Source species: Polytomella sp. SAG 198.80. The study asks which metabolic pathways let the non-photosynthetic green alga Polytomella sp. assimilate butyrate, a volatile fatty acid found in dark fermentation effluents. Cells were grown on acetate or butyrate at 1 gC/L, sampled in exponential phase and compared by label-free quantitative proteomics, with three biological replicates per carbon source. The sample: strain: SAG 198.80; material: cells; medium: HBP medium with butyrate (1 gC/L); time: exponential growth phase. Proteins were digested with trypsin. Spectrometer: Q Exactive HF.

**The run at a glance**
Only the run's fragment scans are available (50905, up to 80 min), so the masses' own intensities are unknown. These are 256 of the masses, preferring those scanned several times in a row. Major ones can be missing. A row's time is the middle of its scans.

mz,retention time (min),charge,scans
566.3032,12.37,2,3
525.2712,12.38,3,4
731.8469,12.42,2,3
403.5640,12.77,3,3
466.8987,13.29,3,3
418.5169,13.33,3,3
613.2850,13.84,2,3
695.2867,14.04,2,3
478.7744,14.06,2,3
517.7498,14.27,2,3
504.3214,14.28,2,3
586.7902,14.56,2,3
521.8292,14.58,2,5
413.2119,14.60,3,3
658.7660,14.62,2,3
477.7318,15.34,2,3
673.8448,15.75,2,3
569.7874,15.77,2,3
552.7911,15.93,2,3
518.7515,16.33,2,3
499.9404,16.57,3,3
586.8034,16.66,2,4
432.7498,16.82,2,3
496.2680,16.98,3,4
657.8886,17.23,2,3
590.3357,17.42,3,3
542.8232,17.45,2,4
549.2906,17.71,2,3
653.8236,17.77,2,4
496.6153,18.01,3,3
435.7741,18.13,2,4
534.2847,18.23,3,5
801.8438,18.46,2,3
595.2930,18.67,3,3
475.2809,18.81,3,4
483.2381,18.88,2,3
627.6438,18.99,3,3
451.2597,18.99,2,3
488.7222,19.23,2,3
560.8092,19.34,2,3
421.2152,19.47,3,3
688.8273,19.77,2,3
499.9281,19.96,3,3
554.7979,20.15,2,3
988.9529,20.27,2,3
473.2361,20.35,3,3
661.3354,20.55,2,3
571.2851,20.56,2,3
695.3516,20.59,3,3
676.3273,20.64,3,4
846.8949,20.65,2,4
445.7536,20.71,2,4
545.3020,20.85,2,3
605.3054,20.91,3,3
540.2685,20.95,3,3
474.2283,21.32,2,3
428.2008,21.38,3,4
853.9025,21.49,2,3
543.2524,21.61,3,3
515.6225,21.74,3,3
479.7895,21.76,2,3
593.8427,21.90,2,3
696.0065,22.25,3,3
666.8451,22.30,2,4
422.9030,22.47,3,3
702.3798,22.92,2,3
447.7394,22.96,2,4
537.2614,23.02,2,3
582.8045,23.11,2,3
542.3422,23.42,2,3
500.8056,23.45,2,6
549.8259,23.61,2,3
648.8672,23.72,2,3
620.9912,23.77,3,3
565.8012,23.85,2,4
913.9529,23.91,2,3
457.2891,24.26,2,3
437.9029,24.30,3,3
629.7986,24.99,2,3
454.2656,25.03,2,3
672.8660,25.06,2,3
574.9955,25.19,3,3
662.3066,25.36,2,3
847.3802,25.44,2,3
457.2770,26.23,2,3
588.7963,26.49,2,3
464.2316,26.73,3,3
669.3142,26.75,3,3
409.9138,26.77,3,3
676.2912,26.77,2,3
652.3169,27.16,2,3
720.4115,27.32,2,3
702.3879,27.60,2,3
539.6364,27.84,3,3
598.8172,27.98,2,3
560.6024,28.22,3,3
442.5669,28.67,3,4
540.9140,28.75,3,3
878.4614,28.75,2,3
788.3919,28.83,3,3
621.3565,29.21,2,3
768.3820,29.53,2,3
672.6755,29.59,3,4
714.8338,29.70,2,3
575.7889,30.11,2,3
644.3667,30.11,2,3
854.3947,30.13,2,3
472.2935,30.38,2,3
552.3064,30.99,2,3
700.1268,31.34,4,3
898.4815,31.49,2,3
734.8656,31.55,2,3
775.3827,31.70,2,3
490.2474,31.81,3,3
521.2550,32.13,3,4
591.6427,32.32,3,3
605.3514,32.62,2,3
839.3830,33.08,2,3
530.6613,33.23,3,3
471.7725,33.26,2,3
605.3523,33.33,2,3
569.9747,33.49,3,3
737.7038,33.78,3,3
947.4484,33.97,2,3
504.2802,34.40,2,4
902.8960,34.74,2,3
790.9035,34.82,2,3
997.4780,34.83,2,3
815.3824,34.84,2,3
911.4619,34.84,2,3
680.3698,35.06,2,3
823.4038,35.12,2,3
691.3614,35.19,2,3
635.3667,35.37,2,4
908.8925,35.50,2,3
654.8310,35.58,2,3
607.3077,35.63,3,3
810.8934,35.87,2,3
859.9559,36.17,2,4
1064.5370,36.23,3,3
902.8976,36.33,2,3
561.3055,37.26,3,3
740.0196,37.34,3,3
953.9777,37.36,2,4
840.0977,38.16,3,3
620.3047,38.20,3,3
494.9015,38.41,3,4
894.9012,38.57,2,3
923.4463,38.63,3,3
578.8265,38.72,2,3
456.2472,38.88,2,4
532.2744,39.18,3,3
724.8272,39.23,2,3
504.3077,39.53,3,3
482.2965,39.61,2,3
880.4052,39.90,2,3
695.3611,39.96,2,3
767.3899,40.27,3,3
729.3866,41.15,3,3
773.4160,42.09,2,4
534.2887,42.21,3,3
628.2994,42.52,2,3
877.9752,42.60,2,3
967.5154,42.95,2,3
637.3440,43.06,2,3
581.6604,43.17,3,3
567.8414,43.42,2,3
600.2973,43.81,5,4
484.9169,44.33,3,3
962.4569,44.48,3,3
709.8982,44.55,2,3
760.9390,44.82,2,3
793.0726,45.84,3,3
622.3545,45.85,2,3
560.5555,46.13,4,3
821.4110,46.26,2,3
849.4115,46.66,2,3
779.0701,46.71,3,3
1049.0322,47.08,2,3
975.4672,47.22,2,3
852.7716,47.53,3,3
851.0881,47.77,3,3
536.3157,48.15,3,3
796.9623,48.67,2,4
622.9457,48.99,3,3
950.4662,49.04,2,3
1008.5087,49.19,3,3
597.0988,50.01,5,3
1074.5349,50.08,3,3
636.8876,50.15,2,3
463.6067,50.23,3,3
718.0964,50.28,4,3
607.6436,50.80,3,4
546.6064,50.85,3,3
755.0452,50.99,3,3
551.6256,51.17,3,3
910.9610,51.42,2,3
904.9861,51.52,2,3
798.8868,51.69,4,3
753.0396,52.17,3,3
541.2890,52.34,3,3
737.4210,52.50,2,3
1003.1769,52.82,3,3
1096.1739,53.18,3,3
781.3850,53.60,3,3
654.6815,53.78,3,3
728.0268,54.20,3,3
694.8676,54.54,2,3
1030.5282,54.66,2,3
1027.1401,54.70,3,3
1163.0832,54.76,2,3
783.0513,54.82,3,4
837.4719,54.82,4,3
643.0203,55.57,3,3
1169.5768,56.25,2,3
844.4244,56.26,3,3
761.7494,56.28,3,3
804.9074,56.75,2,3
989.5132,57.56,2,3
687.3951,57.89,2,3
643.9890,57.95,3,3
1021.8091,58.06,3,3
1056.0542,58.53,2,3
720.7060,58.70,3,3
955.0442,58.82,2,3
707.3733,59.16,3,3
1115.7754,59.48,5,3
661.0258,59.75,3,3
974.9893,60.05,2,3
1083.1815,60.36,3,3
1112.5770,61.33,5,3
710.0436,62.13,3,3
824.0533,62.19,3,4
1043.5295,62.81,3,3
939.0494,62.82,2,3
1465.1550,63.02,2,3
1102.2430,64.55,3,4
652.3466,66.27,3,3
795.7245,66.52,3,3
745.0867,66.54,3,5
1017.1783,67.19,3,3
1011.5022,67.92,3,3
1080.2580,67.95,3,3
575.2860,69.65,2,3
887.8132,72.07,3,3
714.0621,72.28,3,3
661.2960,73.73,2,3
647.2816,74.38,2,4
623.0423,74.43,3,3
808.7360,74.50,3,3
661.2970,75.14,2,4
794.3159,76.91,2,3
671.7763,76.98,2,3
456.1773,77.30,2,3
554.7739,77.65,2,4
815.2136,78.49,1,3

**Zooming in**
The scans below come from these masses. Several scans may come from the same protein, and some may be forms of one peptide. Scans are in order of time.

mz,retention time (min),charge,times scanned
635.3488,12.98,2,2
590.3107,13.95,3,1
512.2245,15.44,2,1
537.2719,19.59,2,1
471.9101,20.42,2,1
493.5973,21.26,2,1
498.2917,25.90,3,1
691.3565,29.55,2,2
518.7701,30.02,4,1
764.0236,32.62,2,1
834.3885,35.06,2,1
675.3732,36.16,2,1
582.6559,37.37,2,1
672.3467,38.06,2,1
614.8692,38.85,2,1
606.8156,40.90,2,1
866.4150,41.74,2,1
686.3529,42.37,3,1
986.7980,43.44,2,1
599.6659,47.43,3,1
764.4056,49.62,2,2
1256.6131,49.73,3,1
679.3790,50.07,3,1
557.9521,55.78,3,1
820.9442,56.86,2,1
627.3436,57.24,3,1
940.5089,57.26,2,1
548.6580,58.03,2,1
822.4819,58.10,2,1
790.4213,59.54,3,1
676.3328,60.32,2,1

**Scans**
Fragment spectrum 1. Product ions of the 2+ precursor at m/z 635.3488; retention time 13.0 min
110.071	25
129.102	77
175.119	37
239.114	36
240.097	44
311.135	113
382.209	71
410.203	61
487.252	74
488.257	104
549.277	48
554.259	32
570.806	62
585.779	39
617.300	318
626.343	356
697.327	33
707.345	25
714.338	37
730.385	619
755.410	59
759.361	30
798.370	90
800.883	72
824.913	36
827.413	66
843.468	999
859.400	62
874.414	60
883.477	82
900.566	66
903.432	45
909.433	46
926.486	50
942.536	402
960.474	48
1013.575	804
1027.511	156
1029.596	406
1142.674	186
Matched peaks:
| m/z | ion |
|---|---|
| 175.119 | y1+ +R |
| 488.257 | y4+ +NQA |
| 617.300 | y5+ +E |
| 730.385 | y6+ +I |
| 843.468 | y7+ +I |
| 942.536 | y8+ +V |
| 1013.575 | y9+ +A |
| 239.114 | b2-H2O+ |
| 240.097 | b2-NH3+ |
| 311.135 | b3-NH3+ |
| 410.203 | b4-NH3+ |
| 626.343 | precursor-H2O++ |
Shortlist:
* QQAVIIENQAR [almost certain]
Source protein: Kinesin motor domain-containing protein (PPAR00522_LOCUS4121, A0A7S0Y9G8, Polytomella parva)

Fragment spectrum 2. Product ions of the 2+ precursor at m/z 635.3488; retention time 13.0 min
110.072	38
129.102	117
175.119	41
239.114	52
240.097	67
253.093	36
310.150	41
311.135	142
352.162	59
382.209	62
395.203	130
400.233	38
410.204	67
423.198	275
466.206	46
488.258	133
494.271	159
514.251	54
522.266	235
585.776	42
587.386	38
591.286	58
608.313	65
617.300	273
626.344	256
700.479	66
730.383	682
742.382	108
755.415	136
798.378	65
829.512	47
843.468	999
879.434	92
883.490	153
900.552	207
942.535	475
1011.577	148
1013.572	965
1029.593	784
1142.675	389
The same precursor as scan 1 and at about the same time. The peaks in common include scan 1's y1+, y4+, y5+, y6+, y7+, y8+ and y9+.
Matched peaks:
| m/z | ion |
|---|---|
| 175.119 | y1+ +R |
| 488.258 | y4+ +NQA |
| 617.300 | y5+ +E |
| 730.383 | y6+ +I |
| 843.468 | y7+ +I |
| 942.535 | y8+ +V |
| 1013.572 | y9+ +A |
| 239.114 | b2-H2O+ |
| 240.097 | b2-NH3+ |
| 310.150 | b3-H2O+ |
| 311.135 | b3-NH3+ |
| 410.204 | b4-NH3+ |
| 626.344 | precursor-H2O++ |
Shortlist:
* QQAVIIENQAR [almost certain]
Source protein: Kinesin motor domain-containing protein (PPAR00522_LOCUS4121, A0A7S0Y9G8, Polytomella parva)

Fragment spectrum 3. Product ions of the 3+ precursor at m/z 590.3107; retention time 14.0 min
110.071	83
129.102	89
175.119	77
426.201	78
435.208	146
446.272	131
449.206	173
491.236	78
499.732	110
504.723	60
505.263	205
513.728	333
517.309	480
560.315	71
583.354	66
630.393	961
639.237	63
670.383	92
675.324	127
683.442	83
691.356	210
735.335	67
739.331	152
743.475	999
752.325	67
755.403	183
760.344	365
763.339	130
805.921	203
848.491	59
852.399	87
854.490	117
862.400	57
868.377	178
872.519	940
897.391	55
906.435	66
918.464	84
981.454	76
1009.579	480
Matched peaks:
| m/z | ion |
|---|---|
| 175.119 | y1+ +R |
| 446.272 | y4+ +VTA |
| 517.309 | y5+ +A |
| 630.393 | y6+ +L |
| 743.475 | y7+ +I |
| 872.519 | y8+ +E |
| 1009.579 | y9+ +H |
| 691.356 | y12++ +DEQ |
| 755.403 | y13++ +K |
| 805.921 | y14++ +T |
| 760.344 | b7+ |
| 449.206 | b8++ +H |
| 513.728 | b9++ +E |
| 560.315 | y10-H2O++ |
| 504.723 | b9-H2O++ |
| 110.071 | immonium H |
Shortlist:
* SATKDEQHEILAVTAR [almost certain]
Source protein: Glycerol-3-phosphate acyltransferase, chloroplastic (PPAR00522_LOCUS18372, A0A7S0YPF3, Polytomella parva)

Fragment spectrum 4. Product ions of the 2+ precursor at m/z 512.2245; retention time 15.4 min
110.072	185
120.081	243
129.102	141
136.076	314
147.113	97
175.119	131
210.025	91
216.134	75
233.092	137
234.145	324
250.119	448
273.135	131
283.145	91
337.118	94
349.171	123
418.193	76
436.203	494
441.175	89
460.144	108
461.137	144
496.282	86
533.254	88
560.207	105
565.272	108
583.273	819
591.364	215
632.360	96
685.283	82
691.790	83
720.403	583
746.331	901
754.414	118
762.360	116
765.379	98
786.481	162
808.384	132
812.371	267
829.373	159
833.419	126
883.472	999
Matched peaks:
| m/z | ion |
|---|---|
| 147.113 | y1+ +K |
| 234.145 | y2+ +S |
| 349.171 | y3+ +D |
| 436.203 | y4+ +S |
| 583.273 | y5+ +F |
| 746.331 | y6+ +Y |
| 441.175 | b3+ +NYY |
| 129.102 | y1-H2O+ |
| 216.134 | y2-H2O+ |
| 418.193 | y4-H2O+ |
| 250.119 | a2+ |
| 120.081 | immonium F |
| 136.076 | immonium Y |
Shortlist:
* NYYFSDSK [almost certain]
Source protein: Uncharacterized protein (PPAR00522_LOCUS54, A0A7S0Y945, Polytomella parva)

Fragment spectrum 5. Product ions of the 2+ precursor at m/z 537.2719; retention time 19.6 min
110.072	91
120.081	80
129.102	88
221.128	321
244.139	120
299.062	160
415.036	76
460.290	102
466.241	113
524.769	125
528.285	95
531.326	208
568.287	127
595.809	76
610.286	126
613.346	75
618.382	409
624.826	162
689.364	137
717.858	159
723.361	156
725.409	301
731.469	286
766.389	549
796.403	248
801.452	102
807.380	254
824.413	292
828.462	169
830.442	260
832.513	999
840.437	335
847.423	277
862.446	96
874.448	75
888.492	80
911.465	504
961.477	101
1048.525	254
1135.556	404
Matched peaks:
| m/z | ion |
|---|---|
| 610.286 | y5+ |
| 723.361 | y6+ +I |
| 824.413 | y7+ +T |
| 129.102 | y1-H2O+ |
| 807.380 | y7-NH3+ |
| 221.128 | a2+ |
| 120.081 | immonium F |
Shortlist:
* TFTIYGNEK selected as M+1 [more likely than not]
Source protein: Kinesin motor domain-containing protein (PPAR00522_LOCUS4121, A0A7S0Y9G8, Polytomella parva), if the peptide is right

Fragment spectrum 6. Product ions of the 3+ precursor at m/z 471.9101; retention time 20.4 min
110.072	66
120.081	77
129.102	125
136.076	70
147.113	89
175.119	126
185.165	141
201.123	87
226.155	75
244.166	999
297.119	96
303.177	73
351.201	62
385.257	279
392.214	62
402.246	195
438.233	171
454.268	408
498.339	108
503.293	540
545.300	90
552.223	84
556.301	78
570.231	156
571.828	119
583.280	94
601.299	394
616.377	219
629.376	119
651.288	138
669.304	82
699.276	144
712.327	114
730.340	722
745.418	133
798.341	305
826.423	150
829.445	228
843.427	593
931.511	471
Matched peaks:
| m/z | ion |
|---|---|
| 175.119 | y1+ +R |
| 303.177 | y2+ +Q |
| 402.246 | y3+ +V |
| 503.293 | y4+ +T |
| 616.377 | y5+ +I |
| 745.418 | y6+ +E |
| 931.511 | y8+ +SV |
| 570.231 | b5+ |
| 669.304 | b6+ +V |
| 798.341 | b7+ +E |
| 552.223 | b5-H2O+ |
| 651.288 | b6-H2O+ |
| 110.072 | immonium H |
Shortlist:
* VDMHSVEITVQR [almost certain]
Source protein: Acyl-[acyl-carrier-protein] desaturase (PPAR00522_LOCUS7100, A0A7S0UXQ4, Polytomella parva)

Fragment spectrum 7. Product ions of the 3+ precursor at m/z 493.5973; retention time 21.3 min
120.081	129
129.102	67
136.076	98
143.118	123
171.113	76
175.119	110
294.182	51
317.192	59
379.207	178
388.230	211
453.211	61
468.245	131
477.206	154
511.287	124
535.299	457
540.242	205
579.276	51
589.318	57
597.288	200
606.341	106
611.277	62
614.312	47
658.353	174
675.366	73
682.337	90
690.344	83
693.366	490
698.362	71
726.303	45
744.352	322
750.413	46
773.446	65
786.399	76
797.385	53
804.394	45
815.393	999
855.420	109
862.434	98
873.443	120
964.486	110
Matched peaks:
| m/z | ion |
|---|---|
| 175.119 | y1+ +R |
| 317.192 | y3+ +AA |
| 388.230 | y4+ +A |
| 535.299 | y5+ +F |
| 606.341 | y6+ +A |
| 693.366 | y7+ +S |
| 511.287 | b5+ |
| 658.353 | b6+ +F |
| 873.443 | b8+ +QS |
| 804.394 | y8-NH3+ |
| 120.081 | immonium F |
Shortlist:
* KPTPSFQSAFAAAR [almost certain]
Source protein: Peptidase S26 domain-containing protein (PPAR00522_LOCUS9435, A0A7S0UZE0, Polytomella parva)

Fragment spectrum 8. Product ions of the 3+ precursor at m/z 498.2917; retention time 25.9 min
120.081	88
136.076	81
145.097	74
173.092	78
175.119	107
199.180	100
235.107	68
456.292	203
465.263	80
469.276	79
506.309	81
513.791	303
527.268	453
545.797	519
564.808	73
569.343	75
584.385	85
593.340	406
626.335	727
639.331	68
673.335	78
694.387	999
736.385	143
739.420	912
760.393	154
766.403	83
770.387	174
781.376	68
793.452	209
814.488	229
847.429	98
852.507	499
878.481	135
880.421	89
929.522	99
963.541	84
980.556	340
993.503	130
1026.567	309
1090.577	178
Matched peaks:
| m/z | ion |
|---|---|
| 175.119 | y1+ +R |
| 527.268 | y5+ |
| 626.335 | y6+ +V |
| 739.420 | y7+ +I |
| 852.507 | y8+ +I |
| 980.556 | y9+ +Q |
| 173.092 | b2+ +TA |
| 963.541 | y9-NH3+ |
| 145.097 | a2+ |
| 469.276 | IVQQ internal |
Shortlist:
* TAIVQQIIVGTHGR [almost certain]
Source protein: RNA helicase (PPAR00522_LOCUS22734, A0A7S0YU80, Polytomella parva)

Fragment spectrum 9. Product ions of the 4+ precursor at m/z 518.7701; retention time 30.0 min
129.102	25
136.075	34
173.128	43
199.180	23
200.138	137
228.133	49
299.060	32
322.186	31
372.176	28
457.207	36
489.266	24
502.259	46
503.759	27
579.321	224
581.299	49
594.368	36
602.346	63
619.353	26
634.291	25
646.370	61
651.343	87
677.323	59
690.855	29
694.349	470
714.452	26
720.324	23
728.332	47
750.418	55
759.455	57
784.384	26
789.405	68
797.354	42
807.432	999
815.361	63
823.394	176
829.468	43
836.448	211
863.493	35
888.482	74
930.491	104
Matched peaks:
| m/z | ion |
|---|---|
| 646.370 | y5+ |
| 759.455 | y6+ +L |
| 728.332 | b6+ |
| 815.361 | b7+ +S |
| 129.102 | y1-H2O+ |
| 797.354 | b7-H2O+ |
| 136.075 | immonium Y |
Shortlist:
* YEQHVASLQQELEELKK [highly likely]
Source protein: Kinesin motor domain-containing protein (PPAR00522_LOCUS4121, A0A7S0Y9G8, Polytomella parva)

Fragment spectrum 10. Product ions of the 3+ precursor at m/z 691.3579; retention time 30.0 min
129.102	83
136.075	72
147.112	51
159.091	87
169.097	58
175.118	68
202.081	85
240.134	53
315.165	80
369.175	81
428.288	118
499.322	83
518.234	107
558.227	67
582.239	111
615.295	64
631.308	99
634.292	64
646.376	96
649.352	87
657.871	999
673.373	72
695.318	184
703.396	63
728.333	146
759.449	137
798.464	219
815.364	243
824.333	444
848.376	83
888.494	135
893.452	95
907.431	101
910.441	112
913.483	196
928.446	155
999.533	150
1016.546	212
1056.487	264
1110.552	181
Same neutral mass as scan 9, at another charge and at about the same time. Shared peaks include scan 9's b6+, b7+, y5+ and y6+.
Matched peaks:
| m/z | ion |
|---|---|
| 147.112 | y1+ +K |
| 646.376 | y5+ |
| 759.449 | y6+ +L |
| 888.494 | y7+ +E |
| 1016.546 | y8+ +Q |
| 558.227 | b4+ |
| 728.333 | b6+ +VA |
| 815.364 | b7+ +S |
| 928.446 | b8+ +L |
| 129.102 | y1-H2O+ |
| 499.322 | y4-H2O+ |
| 999.533 | y8-NH3+ |
| 910.441 | b8-H2O+ |
| 136.075 | immonium Y |
Shortlist:
* YEQHVASLQQELEELKK [almost certain]
Source protein: Kinesin motor domain-containing protein (PPAR00522_LOCUS4121, A0A7S0Y9G8, Polytomella parva)

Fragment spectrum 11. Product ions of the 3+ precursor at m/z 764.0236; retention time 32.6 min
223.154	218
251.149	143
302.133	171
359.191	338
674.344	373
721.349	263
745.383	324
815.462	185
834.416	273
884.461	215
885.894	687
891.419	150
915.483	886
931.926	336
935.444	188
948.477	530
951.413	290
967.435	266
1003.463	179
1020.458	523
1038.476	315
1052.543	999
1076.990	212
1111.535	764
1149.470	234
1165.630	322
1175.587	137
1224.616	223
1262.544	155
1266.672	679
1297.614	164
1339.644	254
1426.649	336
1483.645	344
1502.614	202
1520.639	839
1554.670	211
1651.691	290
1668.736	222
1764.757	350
Matched peaks:
| m/z | ion |
|---|---|
| 1297.614 | y10+ |
| 1426.649 | y11+ +E |
| 1483.645 | y12+ +G |
| 1554.670 | y13+ +A |
| 1668.736 | y14+ +N |
| 891.419 | y15++ +I |
| 1020.458 | y17++ +EE |
| 1076.990 | y18++ +I |
| 251.149 | b2+ +HI |
| 885.894 | b15++ |
| 951.413 | b16++ +M |
| 1651.691 | y14-NH3+ |
| 223.154 | a2+ |
Shortlist:
* HIEEINAGETERFEDMLEK [almost certain]
Source protein: RNA helicase (PPAR00522_LOCUS22734, A0A7S0YU80, Polytomella parva)

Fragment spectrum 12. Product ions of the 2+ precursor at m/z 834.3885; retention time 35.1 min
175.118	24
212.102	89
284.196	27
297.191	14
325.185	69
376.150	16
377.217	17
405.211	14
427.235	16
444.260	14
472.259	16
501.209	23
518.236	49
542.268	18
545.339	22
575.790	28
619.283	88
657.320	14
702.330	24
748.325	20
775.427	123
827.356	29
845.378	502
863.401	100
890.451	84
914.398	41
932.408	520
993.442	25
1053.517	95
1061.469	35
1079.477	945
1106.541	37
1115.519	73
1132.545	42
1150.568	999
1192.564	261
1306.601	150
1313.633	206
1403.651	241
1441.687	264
Matched peaks:
| m/z | ion |
|---|---|
| 175.118 | y1+ +R |
| 518.236 | y4+ +PMD |
| 619.283 | y5+ +T |
| 748.325 | y6+ +E |
| 845.378 | y7+ +P |
| 932.408 | y8+ +S |
| 1079.477 | y9+ +F |
| 1192.564 | y10+ +I |
| 1306.601 | y11+ +N |
| 1403.651 | y12+ +P |
| 702.330 | y12++ |
| 501.209 | y4-NH3+ |
| 914.398 | y8-H2O+ |
| 1061.469 | y9-H2O+ |
| 212.102 | PN internal |
| 325.185 | PNI internal |
Shortlist:
* YTPNIFSPETPMDR [almost certain]
Source protein: Uncharacterized protein (PPAR00522_LOCUS54, A0A7S0Y945, Polytomella parva)

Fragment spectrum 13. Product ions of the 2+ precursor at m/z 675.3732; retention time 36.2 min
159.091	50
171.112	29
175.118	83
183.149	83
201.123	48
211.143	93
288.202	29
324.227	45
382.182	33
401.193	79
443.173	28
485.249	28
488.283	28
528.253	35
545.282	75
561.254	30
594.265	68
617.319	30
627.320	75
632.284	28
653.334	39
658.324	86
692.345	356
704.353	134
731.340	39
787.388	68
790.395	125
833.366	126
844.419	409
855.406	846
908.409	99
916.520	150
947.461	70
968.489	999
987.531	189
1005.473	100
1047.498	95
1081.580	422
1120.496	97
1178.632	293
Matched peaks:
| m/z | ion |
|---|---|
| 175.118 | y1+ +R |
| 545.282 | y4+ +QNQ |
| 692.345 | y5+ +F |
| 855.406 | y6+ +Y |
| 968.489 | y7+ +L |
| 1081.580 | y8+ +L |
| 1178.632 | y9+ +P |
| 171.112 | b2+ +VA |
| 528.253 | y4-NH3+ |
| 183.149 | PL-CO internal |
| 211.143 | PL internal |
| 324.227 | PLL internal |
Shortlist:
* VAPLLYFQNQR selected as M+1 [almost certain]
Source protein: Acyl-[acyl-carrier-protein] desaturase (PPAR00522_LOCUS7100, A0A7S0UXQ4, Polytomella parva)

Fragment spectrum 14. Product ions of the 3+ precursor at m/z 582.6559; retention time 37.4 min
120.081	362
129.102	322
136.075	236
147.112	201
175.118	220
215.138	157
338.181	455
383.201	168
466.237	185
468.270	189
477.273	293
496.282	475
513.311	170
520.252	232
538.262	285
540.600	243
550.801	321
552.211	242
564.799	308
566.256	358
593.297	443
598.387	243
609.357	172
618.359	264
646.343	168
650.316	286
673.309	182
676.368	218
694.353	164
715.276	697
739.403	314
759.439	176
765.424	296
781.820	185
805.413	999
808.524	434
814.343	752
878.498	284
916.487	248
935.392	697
Matched peaks:
| m/z | ion |
|---|---|
| 147.112 | y1+ +K |
| 618.359 | y5+ |
| 765.424 | y6+ +F |
| 878.498 | y7+ +L |
| 383.201 | b3+ +RPE |
| 496.282 | b4+ +L |
| 739.403 | b6+ +KD |
| 564.799 | b9++ +ELF |
| 694.353 | b11++ +MQ |
| 129.102 | y1-H2O+ |
| 520.252 | LFMQ internal |
| 120.081 | immonium F |
Shortlist:
* RPELKDELFMQLVK [almost certain]
Source protein: Kinesin motor domain-containing protein (PPAR00522_LOCUS4121, A0A7S0Y9G8, Polytomella parva)

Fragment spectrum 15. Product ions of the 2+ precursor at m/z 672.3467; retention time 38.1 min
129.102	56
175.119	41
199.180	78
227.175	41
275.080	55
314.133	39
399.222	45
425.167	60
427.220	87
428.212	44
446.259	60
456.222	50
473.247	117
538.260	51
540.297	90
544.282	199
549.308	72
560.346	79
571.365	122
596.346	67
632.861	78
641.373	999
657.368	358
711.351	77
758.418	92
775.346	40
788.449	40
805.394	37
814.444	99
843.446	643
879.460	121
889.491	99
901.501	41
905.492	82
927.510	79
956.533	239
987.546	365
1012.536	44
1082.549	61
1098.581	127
Matched peaks:
| m/z | ion |
|---|---|
| 175.119 | y1+ +R |
| 473.247 | y5+ |
| 544.282 | y6+ +A |
| 657.368 | y7+ +I |
| 843.446 | y8+ +W |
| 956.533 | y9+ +L |
| 275.080 | b3+ +GGC(cam) |
| 456.222 | y5-NH3+ |
Shortlist:
* GGC(cam)LLWIAPSGGR [almost certain]
Source protein: Glycerol-3-phosphate acyltransferase, chloroplastic (PPAR00522_LOCUS18372, A0A7S0YPF3, Polytomella parva)

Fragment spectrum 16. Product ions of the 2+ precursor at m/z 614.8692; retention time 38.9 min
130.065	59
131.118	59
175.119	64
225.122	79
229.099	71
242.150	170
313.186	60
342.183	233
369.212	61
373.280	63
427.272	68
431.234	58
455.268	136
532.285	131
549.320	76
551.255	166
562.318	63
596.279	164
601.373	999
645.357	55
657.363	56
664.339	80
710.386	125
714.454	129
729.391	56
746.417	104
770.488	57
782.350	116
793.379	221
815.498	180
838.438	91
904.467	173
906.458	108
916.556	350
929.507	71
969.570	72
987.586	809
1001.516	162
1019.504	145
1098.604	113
Matched peaks:
| m/z | ion |
|---|---|
| 373.280 | y3+ +ILK |
| 601.373 | y5+ +PM |
| 714.454 | y6+ +L |
| 815.498 | y7+ +T |
| 916.556 | y8+ +T |
| 987.586 | y9+ +A |
| 242.150 | b2+ +IQ |
| 313.186 | b3+ +A |
| 969.570 | y9-H2O+ |
| 549.320 | y10-H2O++ |
| 225.122 | b2-NH3+ |
| 838.438 | b8-H2O+ |
| 229.099 | PM internal |
| 342.183 | LPM internal |
| 455.268 | LPMI internal |
Shortlist:
* IQATTLPMILK [almost certain]
Source protein: RNA helicase (PPAR00522_LOCUS22734, A0A7S0YU80, Polytomella parva)

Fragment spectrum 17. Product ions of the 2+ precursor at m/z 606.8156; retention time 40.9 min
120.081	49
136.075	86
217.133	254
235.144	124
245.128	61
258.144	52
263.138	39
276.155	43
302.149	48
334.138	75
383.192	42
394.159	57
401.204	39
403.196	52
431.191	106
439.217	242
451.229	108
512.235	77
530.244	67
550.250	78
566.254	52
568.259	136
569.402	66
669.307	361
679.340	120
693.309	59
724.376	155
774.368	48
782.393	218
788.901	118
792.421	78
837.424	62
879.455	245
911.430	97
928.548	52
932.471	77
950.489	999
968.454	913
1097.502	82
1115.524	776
Matched peaks:
| m/z | ion |
|---|---|
| 451.229 | y3+ +FER |
| 566.254 | y4+ +D |
| 679.340 | y5+ +L |
| 792.421 | y6+ +L |
| 879.455 | y7+ +S |
| 950.489 | y8+ +A |
| 263.138 | b2+ +YV |
| 932.471 | y8-H2O+ |
| 245.128 | b2-H2O+ |
| 403.196 | b4-H2O+ |
| 235.144 | a2+ |
| 258.144 | VAS internal |
| 120.081 | immonium F |
| 136.075 | immonium Y |
Shortlist:
* YVASLLDFER [almost certain]
Source protein: Glycerol-3-phosphate acyltransferase, chloroplastic (PPAR00522_LOCUS18372, A0A7S0YPF3, Polytomella parva)

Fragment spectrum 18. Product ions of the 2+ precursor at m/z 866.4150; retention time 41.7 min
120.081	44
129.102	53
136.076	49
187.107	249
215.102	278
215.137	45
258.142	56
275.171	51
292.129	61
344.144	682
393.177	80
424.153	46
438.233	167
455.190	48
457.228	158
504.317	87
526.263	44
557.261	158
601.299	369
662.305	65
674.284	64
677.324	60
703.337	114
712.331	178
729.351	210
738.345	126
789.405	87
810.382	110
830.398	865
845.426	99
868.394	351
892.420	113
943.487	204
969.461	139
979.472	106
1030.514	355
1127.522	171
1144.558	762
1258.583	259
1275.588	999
Matched peaks:
| m/z | ion |
|---|---|
| 275.171 | y2+ +QK |
| 438.233 | y3+ +Y |
| 601.299 | y4+ +Y |
| 729.351 | y5+ +Q |
| 830.398 | y6+ +T |
| 943.487 | y7+ +I |
| 1030.514 | y8+ +S |
| 1144.558 | y9+ +N |
| 1275.588 | y10+ +M |
| 215.102 | b2+ +DV |
| 344.144 | b3+ +E |
| 457.228 | b4+ +I |
| 129.102 | y1-H2O+ |
| 258.142 | y2-NH3+ |
| 712.331 | y5-NH3+ |
| 1127.522 | y9-NH3+ |
| 1258.583 | y10-NH3+ |
| 187.107 | a2+ |
| 215.137 | IT internal |
| 292.129 | QY internal |
| 393.177 | TQY internal |
| 455.190 | QYY internal |
| 136.076 | immonium Y |
Shortlist:
* DVEIMNSITQYYQK [almost certain]
Source protein: RNA helicase (PPAR00522_LOCUS22734, A0A7S0YU80, Polytomella parva)

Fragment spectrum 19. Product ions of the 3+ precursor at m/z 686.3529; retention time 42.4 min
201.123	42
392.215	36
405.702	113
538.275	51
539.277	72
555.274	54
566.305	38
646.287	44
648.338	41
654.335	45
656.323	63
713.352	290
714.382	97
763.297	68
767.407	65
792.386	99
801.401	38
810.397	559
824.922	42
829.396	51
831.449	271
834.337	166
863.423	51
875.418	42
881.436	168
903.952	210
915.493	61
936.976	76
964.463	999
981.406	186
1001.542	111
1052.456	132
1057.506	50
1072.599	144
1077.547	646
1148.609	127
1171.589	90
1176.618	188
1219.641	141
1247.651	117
Matched peaks:
| m/z | ion |
|---|---|
| 392.215 | y4+ |
| 555.274 | y5+ +Y |
| 656.323 | y6+ +T |
| 713.352 | y7+ +G |
| 810.397 | y8+ +P |
| 405.702 | y8++ |
| 881.436 | y9+ +A |
| 566.305 | b4+ |
| 964.463 | b7+ +PWD |
| 1077.547 | b8+ +L |
| 539.277 | b8++ |
| 1176.618 | b9+ +V |
| 1247.651 | b10+ +A |
| 792.386 | y8-H2O+ |
| 863.423 | y9-H2O+ |
Shortlist:
* YFVRPWDLVAPGTYSGTK [almost certain]
Source protein: Glycerol-3-phosphate acyltransferase, chloroplastic (PPAR00522_LOCUS18372, A0A7S0YPF3, Polytomella parva)

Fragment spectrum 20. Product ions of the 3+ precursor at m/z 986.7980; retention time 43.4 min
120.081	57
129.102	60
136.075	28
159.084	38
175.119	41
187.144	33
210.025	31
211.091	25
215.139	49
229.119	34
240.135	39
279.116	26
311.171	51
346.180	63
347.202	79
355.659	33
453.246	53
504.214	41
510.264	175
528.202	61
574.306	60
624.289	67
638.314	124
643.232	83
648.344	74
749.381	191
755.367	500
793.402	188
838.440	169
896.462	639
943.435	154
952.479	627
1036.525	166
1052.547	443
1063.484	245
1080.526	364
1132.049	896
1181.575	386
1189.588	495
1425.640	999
Matched peaks:
| m/z | ion |
|---|---|
| 175.119 | y1+ +R |
| 347.202 | y3+ +AT |
| 510.264 | y4+ +Y |
| 638.314 | y5+ +Q |
| 838.440 | y7+ +SL |
| 952.479 | y8+ +N |
| 1080.526 | y9+ +Q |
| 1181.575 | y10+ +T |
| 1425.640 | y12+ +DE |
| 215.139 | b2+ +TL |
| 346.180 | b3+ +M |
| 574.306 | b5-H2O+ |
| 187.144 | a2+ |
| 229.119 | ID internal |
| 279.116 | MF internal |
| 120.081 | immonium F |
| 136.075 | immonium Y |
Shortlist:
* TLMFVNVSPSDN(deam)NIDETQNSLQYATR [less likely]
* TLMFVN(deam)VSPSDNNIDETQNSLQYATR [less likely]
* TLMFVNVSPSDNN(deam)IDETQNSLQYATR [less likely]
* TLMFVNVSPSDNNIDETQNSLQYATR selected as M+1 [less likely]
The 1 Da shift has two readings: isotope or deamidation.
Source protein: Kinesin motor domain-containing protein (PPAR00522_LOCUS4121, A0A7S0Y9G8, Polytomella parva)

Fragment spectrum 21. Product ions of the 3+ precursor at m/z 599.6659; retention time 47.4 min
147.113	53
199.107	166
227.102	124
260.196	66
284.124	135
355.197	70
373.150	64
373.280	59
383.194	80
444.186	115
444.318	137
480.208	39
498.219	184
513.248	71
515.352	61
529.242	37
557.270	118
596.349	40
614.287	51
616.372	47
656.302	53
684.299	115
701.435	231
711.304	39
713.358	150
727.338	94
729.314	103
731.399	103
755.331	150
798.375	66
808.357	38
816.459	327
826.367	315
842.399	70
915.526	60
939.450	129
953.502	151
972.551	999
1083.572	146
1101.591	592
Matched peaks:
| m/z | ion |
|---|---|
| 616.372 | y6+ |
| 731.399 | y7+ +D |
| 596.349 | b5+ |
| 953.502 | b8+ +VEE |
Shortlist:
* RTLPQVEEIDAILSGR [highly likely]
Source protein: Kinesin motor domain-containing protein (PPAR00522_LOCUS4121, A0A7S0Y9G8, Polytomella parva)

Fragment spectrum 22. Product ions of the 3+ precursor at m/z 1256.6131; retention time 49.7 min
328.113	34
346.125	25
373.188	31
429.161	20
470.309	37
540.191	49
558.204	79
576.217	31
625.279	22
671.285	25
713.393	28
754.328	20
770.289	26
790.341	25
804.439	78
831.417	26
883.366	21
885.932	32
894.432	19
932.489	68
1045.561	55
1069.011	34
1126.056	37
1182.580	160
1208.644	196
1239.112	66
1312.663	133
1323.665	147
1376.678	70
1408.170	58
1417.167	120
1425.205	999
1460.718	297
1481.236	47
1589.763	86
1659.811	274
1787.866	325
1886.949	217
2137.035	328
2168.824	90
Matched peaks:
| m/z | ion |
|---|---|
| 470.309 | y4+ |
| 804.439 | y7+ +GNY |
| 932.489 | y8+ +Q |
| 1045.561 | y9+ +L |
| 1208.644 | y10+ +Y |
| 1323.665 | y11+ +D |
| 1460.718 | y12+ +H |
| 1659.811 | y14+ +AQ |
| 1787.866 | y15+ +Q |
| 894.432 | y15++ |
| 1886.949 | y16+ +V |
| 2137.035 | y18+ +SY |
| 1069.011 | y18++ |
| 1182.580 | y20++ +NL |
| 1239.112 | y21++ +I |
| 1312.663 | y22++ +F |
| 1376.678 | y23++ +Q |
| 1425.205 | y24++ +P |
| 346.125 | b3+ +ETD |
| 576.217 | b5+ +ET |
| 790.341 | b7+ +IT |
| 885.932 | y15-NH3++ |
| 1481.236 | y25-NH3++ |
| 328.113 | b3-H2O+ |
| 558.204 | b5-H2O+ |
| 671.285 | b6-H2O+ |
| 373.188 | PQF internal |
| 713.393 | PQFINL internal |
Shortlist:
* ETDETITEPQFINLSYVQAQHDYLQGNYPVVR [almost certain]
Source protein: Kinesin motor domain-containing protein (PPAR00522_LOCUS4121, A0A7S0Y9G8, Polytomella parva)

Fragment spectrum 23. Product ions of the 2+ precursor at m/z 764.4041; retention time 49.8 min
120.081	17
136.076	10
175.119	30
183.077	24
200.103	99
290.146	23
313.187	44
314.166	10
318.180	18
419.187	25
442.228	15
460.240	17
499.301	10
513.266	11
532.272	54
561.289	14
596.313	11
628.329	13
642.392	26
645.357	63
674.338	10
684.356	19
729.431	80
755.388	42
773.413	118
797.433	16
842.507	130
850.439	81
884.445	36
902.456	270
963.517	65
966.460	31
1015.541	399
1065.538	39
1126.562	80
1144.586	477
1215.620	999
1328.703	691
Matched peaks:
| m/z | ion |
|---|---|
| 175.119 | y1+ +R |
| 290.146 | y2+ +D |
| 419.187 | y3+ +E |
| 532.272 | y4+ +L |
| 645.357 | y5+ +L |
| 773.413 | y6+ +Q |
| 902.456 | y7+ +E |
| 1015.541 | y8+ +L |
| 1144.586 | y9+ +E |
| 1215.620 | y10+ +A |
| 1328.703 | y11+ +I |
| 200.103 | b2+ +AQ |
| 313.187 | b3+ +I |
| 513.266 | b5+ +AE |
| 755.388 | b7+ +LE |
| 628.329 | y5-NH3+ |
| 884.445 | y7-H2O+ |
| 1126.562 | y9-H2O+ |
| 183.077 | b2-NH3+ |
| 442.228 | QIAE internal |
Shortlist:
* AQIAELEQLLEDR [almost certain]
Source protein: Kinesin motor domain-containing protein (PPAR00522_LOCUS4121, A0A7S0Y9G8, Polytomella parva)

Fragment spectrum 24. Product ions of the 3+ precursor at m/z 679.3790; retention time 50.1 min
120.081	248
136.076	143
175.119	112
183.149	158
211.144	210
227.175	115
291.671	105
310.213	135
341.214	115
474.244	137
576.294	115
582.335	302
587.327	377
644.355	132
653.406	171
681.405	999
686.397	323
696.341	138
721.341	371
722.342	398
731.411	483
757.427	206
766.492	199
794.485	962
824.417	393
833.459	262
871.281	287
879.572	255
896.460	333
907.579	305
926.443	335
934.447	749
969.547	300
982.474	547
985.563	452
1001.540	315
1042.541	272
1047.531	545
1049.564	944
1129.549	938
Matched peaks:
| m/z | ion |
|---|---|
| 576.294 | y5+ |
| 824.417 | y7+ +TF |
| 982.474 | y9+ +SA |
| 1129.549 | y10+ +F |
| 582.335 | b5+ |
| 291.671 | b5++ |
| 681.405 | b6+ +V |
| 794.485 | b7+ +L |
| 907.579 | b8+ +L |
| 653.406 | a6+ |
| 766.492 | a7+ |
| 879.572 | a8+ |
| 120.081 | immonium F |
Shortlist:
* RTPVQVLLFSATFNDTVK [highly likely]
Source protein: RNA helicase (PPAR00522_LOCUS22734, A0A7S0YU80, Polytomella parva)

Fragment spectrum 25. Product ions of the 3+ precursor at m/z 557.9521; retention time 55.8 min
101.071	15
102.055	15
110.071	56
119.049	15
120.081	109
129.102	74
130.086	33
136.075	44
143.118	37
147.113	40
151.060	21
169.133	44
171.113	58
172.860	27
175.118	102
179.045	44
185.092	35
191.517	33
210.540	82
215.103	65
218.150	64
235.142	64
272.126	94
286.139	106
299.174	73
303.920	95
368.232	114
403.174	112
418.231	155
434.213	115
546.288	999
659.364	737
Matched peaks:
| m/z | ion |
|---|---|
| 147.113 | y1+ +K |
| 218.150 | y2+ +A |
| 418.231 | y4+ +AE |
| 546.288 | y6+ +GA |
| 659.364 | y7+ +L |
| 286.139 | b3+ +ADV |
| 129.102 | y1-H2O+ |
| 130.086 | y1-NH3+ |
| 143.118 | VA-CO internal |
| 171.113 | VA internal |
| 215.103 | DV internal |
| 272.126 | AAE internal |
| 102.055 | immonium E |
Shortlist:
* ADVEADVAEILGAAEAK [highly likely]
Source protein: Uncharacterized protein (PPAR00522_LOCUS9737, A0A7S0YJA0, Polytomella parva)

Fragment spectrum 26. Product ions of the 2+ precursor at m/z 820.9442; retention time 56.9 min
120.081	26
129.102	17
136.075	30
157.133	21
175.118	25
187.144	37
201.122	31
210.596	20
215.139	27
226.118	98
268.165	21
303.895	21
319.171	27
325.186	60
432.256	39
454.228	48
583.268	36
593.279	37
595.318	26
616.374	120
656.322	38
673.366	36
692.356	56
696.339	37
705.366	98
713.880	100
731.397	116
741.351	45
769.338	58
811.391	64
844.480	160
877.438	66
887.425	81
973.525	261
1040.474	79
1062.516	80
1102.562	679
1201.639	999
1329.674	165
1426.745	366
Matched peaks:
| m/z | ion |
|---|---|
| 175.118 | y1+ +R |
| 319.171 | y3+ +SG |
| 432.256 | y4+ +L |
| 616.374 | y6+ +AI |
| 731.397 | y7+ +D |
| 844.480 | y8+ +I |
| 973.525 | y9+ +E |
| 1102.562 | y10+ +E |
| 1201.639 | y11+ +V |
| 1426.745 | y13+ +PQ |
| 713.880 | y13++ |
| 215.139 | b2+ +TL |
| 705.366 | y13-NH3++ |
| 187.144 | a2+ |
| 201.122 | LS internal |
| 226.118 | PQ internal |
| 325.186 | PQV internal |
| 454.228 | PQVE internal |
| 583.268 | PQVEE internal |
Shortlist:
* TLPQVEEIDAILSGR [almost certain]
Source protein: Kinesin motor domain-containing protein (PPAR00522_LOCUS4121, A0A7S0Y9G8, Polytomella parva)

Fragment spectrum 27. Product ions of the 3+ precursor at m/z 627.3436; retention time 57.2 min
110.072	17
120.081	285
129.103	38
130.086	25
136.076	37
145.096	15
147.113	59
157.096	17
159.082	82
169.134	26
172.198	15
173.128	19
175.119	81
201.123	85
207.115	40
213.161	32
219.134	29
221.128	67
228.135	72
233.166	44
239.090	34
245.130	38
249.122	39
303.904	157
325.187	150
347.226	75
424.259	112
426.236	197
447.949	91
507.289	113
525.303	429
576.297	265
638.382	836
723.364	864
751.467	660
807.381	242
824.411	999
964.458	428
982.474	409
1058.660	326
Relative to scan 24, this peptide measures about 156.11 Da lighter. Recurring here: that scan's y5+, y7+ and y9+. Moved by the same mass: that scan's b5+ to 426.236 (b4+ here), b6+ to 525.303 (b5+ here), b7+ to 638.382 (b6+ here), b8+ to 751.467 (b7+ here).
Matched peaks:
| m/z | ion |
|---|---|
| 147.113 | y1+ +K |
| 347.226 | y3+ +TV |
| 576.297 | y5+ +ND |
| 723.364 | y6+ +F |
| 824.411 | y7+ +T |
| 982.474 | y9+ +SA |
| 426.236 | b4+ |
| 525.303 | b5+ +V |
| 638.382 | b6+ +L |
| 751.467 | b7+ +L |
| 129.103 | y1-H2O+ |
| 130.086 | y1-NH3+ |
| 807.381 | y7-NH3+ |
| 964.458 | y9-H2O+ |
| 507.289 | b5-H2O+ |
| 173.128 | TV-CO internal |
| 201.123 | TV internal |
| 221.128 | TF-CO internal |
| 228.135 | VQ internal |
| 249.122 | TF internal |
| 325.187 | PVQ internal |
| 120.081 | immonium F |
Shortlist:
* TPVQVLLFSATFNDTVK [almost certain]
Source protein: RNA helicase (PPAR00522_LOCUS22734, A0A7S0YU80, Polytomella parva)

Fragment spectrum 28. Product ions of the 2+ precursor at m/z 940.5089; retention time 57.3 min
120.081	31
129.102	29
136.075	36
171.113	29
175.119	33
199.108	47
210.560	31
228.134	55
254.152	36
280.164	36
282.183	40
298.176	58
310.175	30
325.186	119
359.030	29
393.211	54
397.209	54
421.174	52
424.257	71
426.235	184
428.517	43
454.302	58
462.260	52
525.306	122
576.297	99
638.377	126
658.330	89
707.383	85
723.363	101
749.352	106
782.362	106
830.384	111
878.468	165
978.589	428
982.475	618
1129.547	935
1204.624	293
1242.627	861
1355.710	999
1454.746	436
The same neutral mass as scan 27, at another charge and at about the same time. Recurring here: scan 27's b4+, b5+, b6+, y5+, y6+ and y9+.
Matched peaks:
| m/z | ion |
|---|---|
| 462.260 | y4+ |
| 576.297 | y5+ +N |
| 723.363 | y6+ +F |
| 982.475 | y9+ +SAT |
| 1129.547 | y10+ +F |
| 1242.627 | y11+ +L |
| 1355.710 | y12+ +L |
| 199.108 | b2+ +TP |
| 298.176 | b3+ +V |
| 426.235 | b4+ +Q |
| 525.306 | b5+ +V |
| 638.377 | b6+ +L |
| 129.102 | y1-H2O+ |
| 280.164 | b3-H2O+ |
| 171.113 | a2+ |
| 228.134 | VQ internal |
| 325.186 | PVQ internal |
| 454.302 | QVLL internal |
| 120.081 | immonium F |
Shortlist:
* TPVQVLLFSATFNDTVK [almost certain]
Source protein: RNA helicase (PPAR00522_LOCUS22734, A0A7S0YU80, Polytomella parva)

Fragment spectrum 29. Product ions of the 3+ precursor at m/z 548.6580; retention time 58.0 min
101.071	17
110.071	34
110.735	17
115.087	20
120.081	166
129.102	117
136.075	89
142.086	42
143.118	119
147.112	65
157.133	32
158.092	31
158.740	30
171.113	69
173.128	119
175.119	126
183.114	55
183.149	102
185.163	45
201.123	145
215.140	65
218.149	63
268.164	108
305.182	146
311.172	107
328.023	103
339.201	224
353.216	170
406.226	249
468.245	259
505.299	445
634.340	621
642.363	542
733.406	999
Matched peaks:
| m/z | ion |
|---|---|
| 147.112 | y1+ +K |
| 218.149 | y2+ +A |
| 305.182 | y3+ +S |
| 406.226 | y4+ +T |
| 505.299 | y5+ +V |
| 634.340 | y6+ +E |
| 733.406 | y7+ +V |
| 171.113 | b2+ +GL |
| 129.102 | y1-H2O+ |
| 201.123 | y2-NH3+ |
| 353.216 | b4-H2O+ |
| 143.118 | a2+ |
| 215.140 | TL internal |
Shortlist:
* GLVTVVGATLVEVTSAK [almost certain]
Source protein: Kinesin motor domain-containing protein (PPAR00522_LOCUS4121, A0A7S0Y9G8, Polytomella parva)

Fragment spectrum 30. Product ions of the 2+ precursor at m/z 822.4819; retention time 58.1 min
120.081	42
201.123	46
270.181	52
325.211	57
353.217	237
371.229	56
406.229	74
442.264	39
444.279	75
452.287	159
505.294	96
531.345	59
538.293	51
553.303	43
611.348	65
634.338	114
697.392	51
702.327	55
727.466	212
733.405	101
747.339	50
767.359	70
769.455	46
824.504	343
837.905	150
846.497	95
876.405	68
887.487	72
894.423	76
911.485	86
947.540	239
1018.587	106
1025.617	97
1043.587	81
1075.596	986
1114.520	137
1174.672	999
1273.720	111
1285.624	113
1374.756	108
The same neutral mass as scan 29, at another charge and at about the same time. Shared peaks include scan 29's y4+, y5+, y6+ and y7+.
Matched peaks:
| m/z | ion |
|---|---|
| 406.229 | y4+ |
| 505.294 | y5+ +V |
| 634.338 | y6+ +E |
| 733.405 | y7+ +V |
| 846.497 | y8+ +L |
| 947.540 | y9+ +T |
| 1018.587 | y10+ +A |
| 1075.596 | y11+ +G |
| 538.293 | y11++ |
| 1174.672 | y12+ +V |
| 1273.720 | y13+ +V |
| 270.181 | b3+ +GLV |
| 371.229 | b4+ +T |
| 201.123 | y2-NH3+ |
| 353.217 | b4-H2O+ |
| 452.287 | b5-H2O+ |
Shortlist:
* GLVTVVGATLVEVTSAK [almost certain]
Source protein: Kinesin motor domain-containing protein (PPAR00522_LOCUS4121, A0A7S0Y9G8, Polytomella parva)

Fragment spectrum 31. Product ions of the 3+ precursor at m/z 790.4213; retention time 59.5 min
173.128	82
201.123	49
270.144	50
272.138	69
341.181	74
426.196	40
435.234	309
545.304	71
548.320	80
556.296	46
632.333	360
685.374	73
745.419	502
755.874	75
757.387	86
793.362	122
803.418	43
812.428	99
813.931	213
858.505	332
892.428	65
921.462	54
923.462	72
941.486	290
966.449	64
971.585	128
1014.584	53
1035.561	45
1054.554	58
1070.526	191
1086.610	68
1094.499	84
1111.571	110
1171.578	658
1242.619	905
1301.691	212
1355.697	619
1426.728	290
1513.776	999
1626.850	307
Matched peaks:
| m/z | ion |
|---|---|
| 435.234 | y3+ +PYR |
| 548.320 | y4+ +I |
| 685.374 | y5+ +H |
| 941.486 | y7+ +QQ |
| 1070.526 | y8+ +E |
| 1171.578 | y9+ +T |
| 1242.619 | y10+ +A |
| 1355.697 | y11+ +L |
| 1426.728 | y12+ +A |
| 1513.776 | y13+ +S |
| 757.387 | y13++ |
| 1626.850 | y14+ +I |
| 813.931 | y14++ |
| 201.123 | b2+ +SL |
| 270.144 | b3-H2O+ |
| 341.181 | b4-H2O+ |
| 173.128 | a2+ |
Shortlist:
* SLSALGDVISALATEQQHIPYR [almost certain]
Source protein: Kinesin motor domain-containing protein (PPAR00522_LOCUS4121, A0A7S0Y9G8, Polytomella parva)

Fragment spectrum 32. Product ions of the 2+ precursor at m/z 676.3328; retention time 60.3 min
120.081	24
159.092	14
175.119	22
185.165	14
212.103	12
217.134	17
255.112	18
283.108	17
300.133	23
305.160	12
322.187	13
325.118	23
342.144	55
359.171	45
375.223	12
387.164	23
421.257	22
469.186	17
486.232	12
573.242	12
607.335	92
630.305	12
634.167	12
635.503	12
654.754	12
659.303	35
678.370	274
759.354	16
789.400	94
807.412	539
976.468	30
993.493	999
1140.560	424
Matched peaks:
| m/z | ion |
|---|---|
| 175.119 | y1+ +R |
| 322.187 | y2+ +F |
| 421.257 | y3+ +V |
| 607.335 | y4+ +W |
| 678.370 | y5+ +A |
| 807.412 | y6+ +E |
| 993.493 | y7+ +W |
| 1140.560 | y8+ +F |
| 212.103 | b2+ +NP |
| 359.171 | b3+ +F |
| 305.160 | y2-NH3+ |
| 789.400 | y6-H2O+ |
| 976.468 | y7-NH3+ |
| 342.144 | b3-NH3+ |
| 387.164 | WEA internal |
| 486.232 | EAWV internal |
| 573.242 | WEAW internal |
| 120.081 | immonium F |
| 159.092 | immonium W |
Shortlist:
* NPFWEAWVFR [almost certain]
Source protein: Uncharacterized protein (PPAR00522_LOCUS54, A0A7S0Y945, Polytomella parva)

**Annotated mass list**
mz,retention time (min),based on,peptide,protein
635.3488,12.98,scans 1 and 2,QQAVIIENQAR,Kinesin motor domain-containing protein (A0A7S0Y9G8)
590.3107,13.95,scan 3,SATKDEQHEILAVTAR,"Glycerol-3-phosphate acyltransferase, chloroplastic (A0A7S0YPF3)"
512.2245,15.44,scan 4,NYYFSDSK,Uncharacterized protein (A0A7S0Y945)
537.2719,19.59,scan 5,TFTIYGNEK selected as M+1 (uncertain),"Kinesin motor domain-containing protein (A0A7S0Y9G8), if the peptide is right"
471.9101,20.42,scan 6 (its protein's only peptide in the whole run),VDMHSVEITVQR,Acyl-[acyl-carrier-protein] desaturase (A0A7S0UXQ4) (rests on one peptide)
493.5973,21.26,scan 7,KPTPSFQSAFAAAR,Peptidase S26 domain-containing protein (A0A7S0UZE0)
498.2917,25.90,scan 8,TAIVQQIIVGTHGR,RNA helicase (A0A7S0YU80)
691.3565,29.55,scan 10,YEQHVASLQQELEELKK,Kinesin motor domain-containing protein (A0A7S0Y9G8)
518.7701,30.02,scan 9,YEQHVASLQQELEELKK,Kinesin motor domain-containing protein (A0A7S0Y9G8)
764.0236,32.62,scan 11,HIEEINAGETERFEDMLEK,RNA helicase (A0A7S0YU80)
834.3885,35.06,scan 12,YTPNIFSPETPMDR,Uncharacterized protein (A0A7S0Y945)
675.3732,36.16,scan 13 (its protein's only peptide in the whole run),VAPLLYFQNQR selected as M+1,Acyl-[acyl-carrier-protein] desaturase (A0A7S0UXQ4) (rests on one peptide)
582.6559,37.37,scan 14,RPELKDELFMQLVK,Kinesin motor domain-containing protein (A0A7S0Y9G8)
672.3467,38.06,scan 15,GGC(cam)LLWIAPSGGR,"Glycerol-3-phosphate acyltransferase, chloroplastic (A0A7S0YPF3)"
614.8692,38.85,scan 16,IQATTLPMILK,RNA helicase (A0A7S0YU80)
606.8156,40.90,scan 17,YVASLLDFER,"Glycerol-3-phosphate acyltransferase, chloroplastic (A0A7S0YPF3)"
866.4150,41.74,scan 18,DVEIMNSITQYYQK,RNA helicase (A0A7S0YU80)
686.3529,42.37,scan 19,YFVRPWDLVAPGTYSGTK,"Glycerol-3-phosphate acyltransferase, chloroplastic (A0A7S0YPF3)"
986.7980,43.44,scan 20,TLMFVNVSPSDN(deam)NIDETQNSLQYATR (uncertain),Kinesin motor domain-containing protein (A0A7S0Y9G8)
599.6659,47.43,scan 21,RTLPQVEEIDAILSGR,Kinesin motor domain-containing protein (A0A7S0Y9G8)
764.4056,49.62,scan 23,AQIAELEQLLEDR,Kinesin motor domain-containing protein (A0A7S0Y9G8)
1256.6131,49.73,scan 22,ETDETITEPQFINLSYVQAQHDYLQGNYPVVR,Kinesin motor domain-containing protein (A0A7S0Y9G8)
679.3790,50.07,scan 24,RTPVQVLLFSATFNDTVK,RNA helicase (A0A7S0YU80)
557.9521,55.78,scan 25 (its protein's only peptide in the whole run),ADVEADVAEILGAAEAK,Uncharacterized protein (A0A7S0YJA0) (rests on one peptide)
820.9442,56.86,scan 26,TLPQVEEIDAILSGR,Kinesin motor domain-containing protein (A0A7S0Y9G8)
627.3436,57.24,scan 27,TPVQVLLFSATFNDTVK,RNA helicase (A0A7S0YU80)
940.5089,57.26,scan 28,TPVQVLLFSATFNDTVK,RNA helicase (A0A7S0YU80)
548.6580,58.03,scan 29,GLVTVVGATLVEVTSAK,Kinesin motor domain-containing protein (A0A7S0Y9G8)
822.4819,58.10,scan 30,GLVTVVGATLVEVTSAK,Kinesin motor domain-containing protein (A0A7S0Y9G8)
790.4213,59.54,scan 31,SLSALGDVISALATEQQHIPYR,Kinesin motor domain-containing protein (A0A7S0Y9G8)
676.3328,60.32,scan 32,NPFWEAWVFR,Uncharacterized protein (A0A7S0Y945)

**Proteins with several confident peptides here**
- Scans 1, 2, 9, 10, 14, 20, 21, 22, 23, 26, 29, 30 and 31: 10 peptides of Kinesin motor domain-containing protein (PPAR00522_LOCUS4121, A0A7S0Y9G8, Polytomella parva). These scans cover residues 134-147, 220-235, 339-370, 582-598, 689-701, 816-826, 1017-1033, 1113-1134 and 1152-1177 of its 1230 residues. Scan 5 may belong here too.
- Scans 3, 15, 17 and 19: 4 peptides of Glycerol-3-phosphate acyltransferase, chloroplastic (PPAR00522_LOCUS18372, A0A7S0YPF3, Polytomella parva). These scans cover residues 153-162, 274-286, 373-388 and 411-428 of its 428 residues.
- Scans 4, 12 and 32: 3 peptides of Uncharacterized protein (PPAR00522_LOCUS54, A0A7S0Y945, Polytomella parva). These scans cover residues 39-52, 60-69 and 119-126 of its 138 residues.
- Scans 6 and 13: 2 peptides of Acyl-[acyl-carrier-protein] desaturase (PPAR00522_LOCUS7100, A0A7S0UXQ4, Polytomella parva). These scans cover residues 118-128 and 260-271 of its 476 residues.
- Scans 8, 11, 16, 18, 24, 27 and 28: 6 peptides of RNA helicase (PPAR00522_LOCUS22734, A0A7S0YU80, Polytomella parva). These scans cover residues 71-81, 157-170, 224-241 and 409-441 of its 451 residues.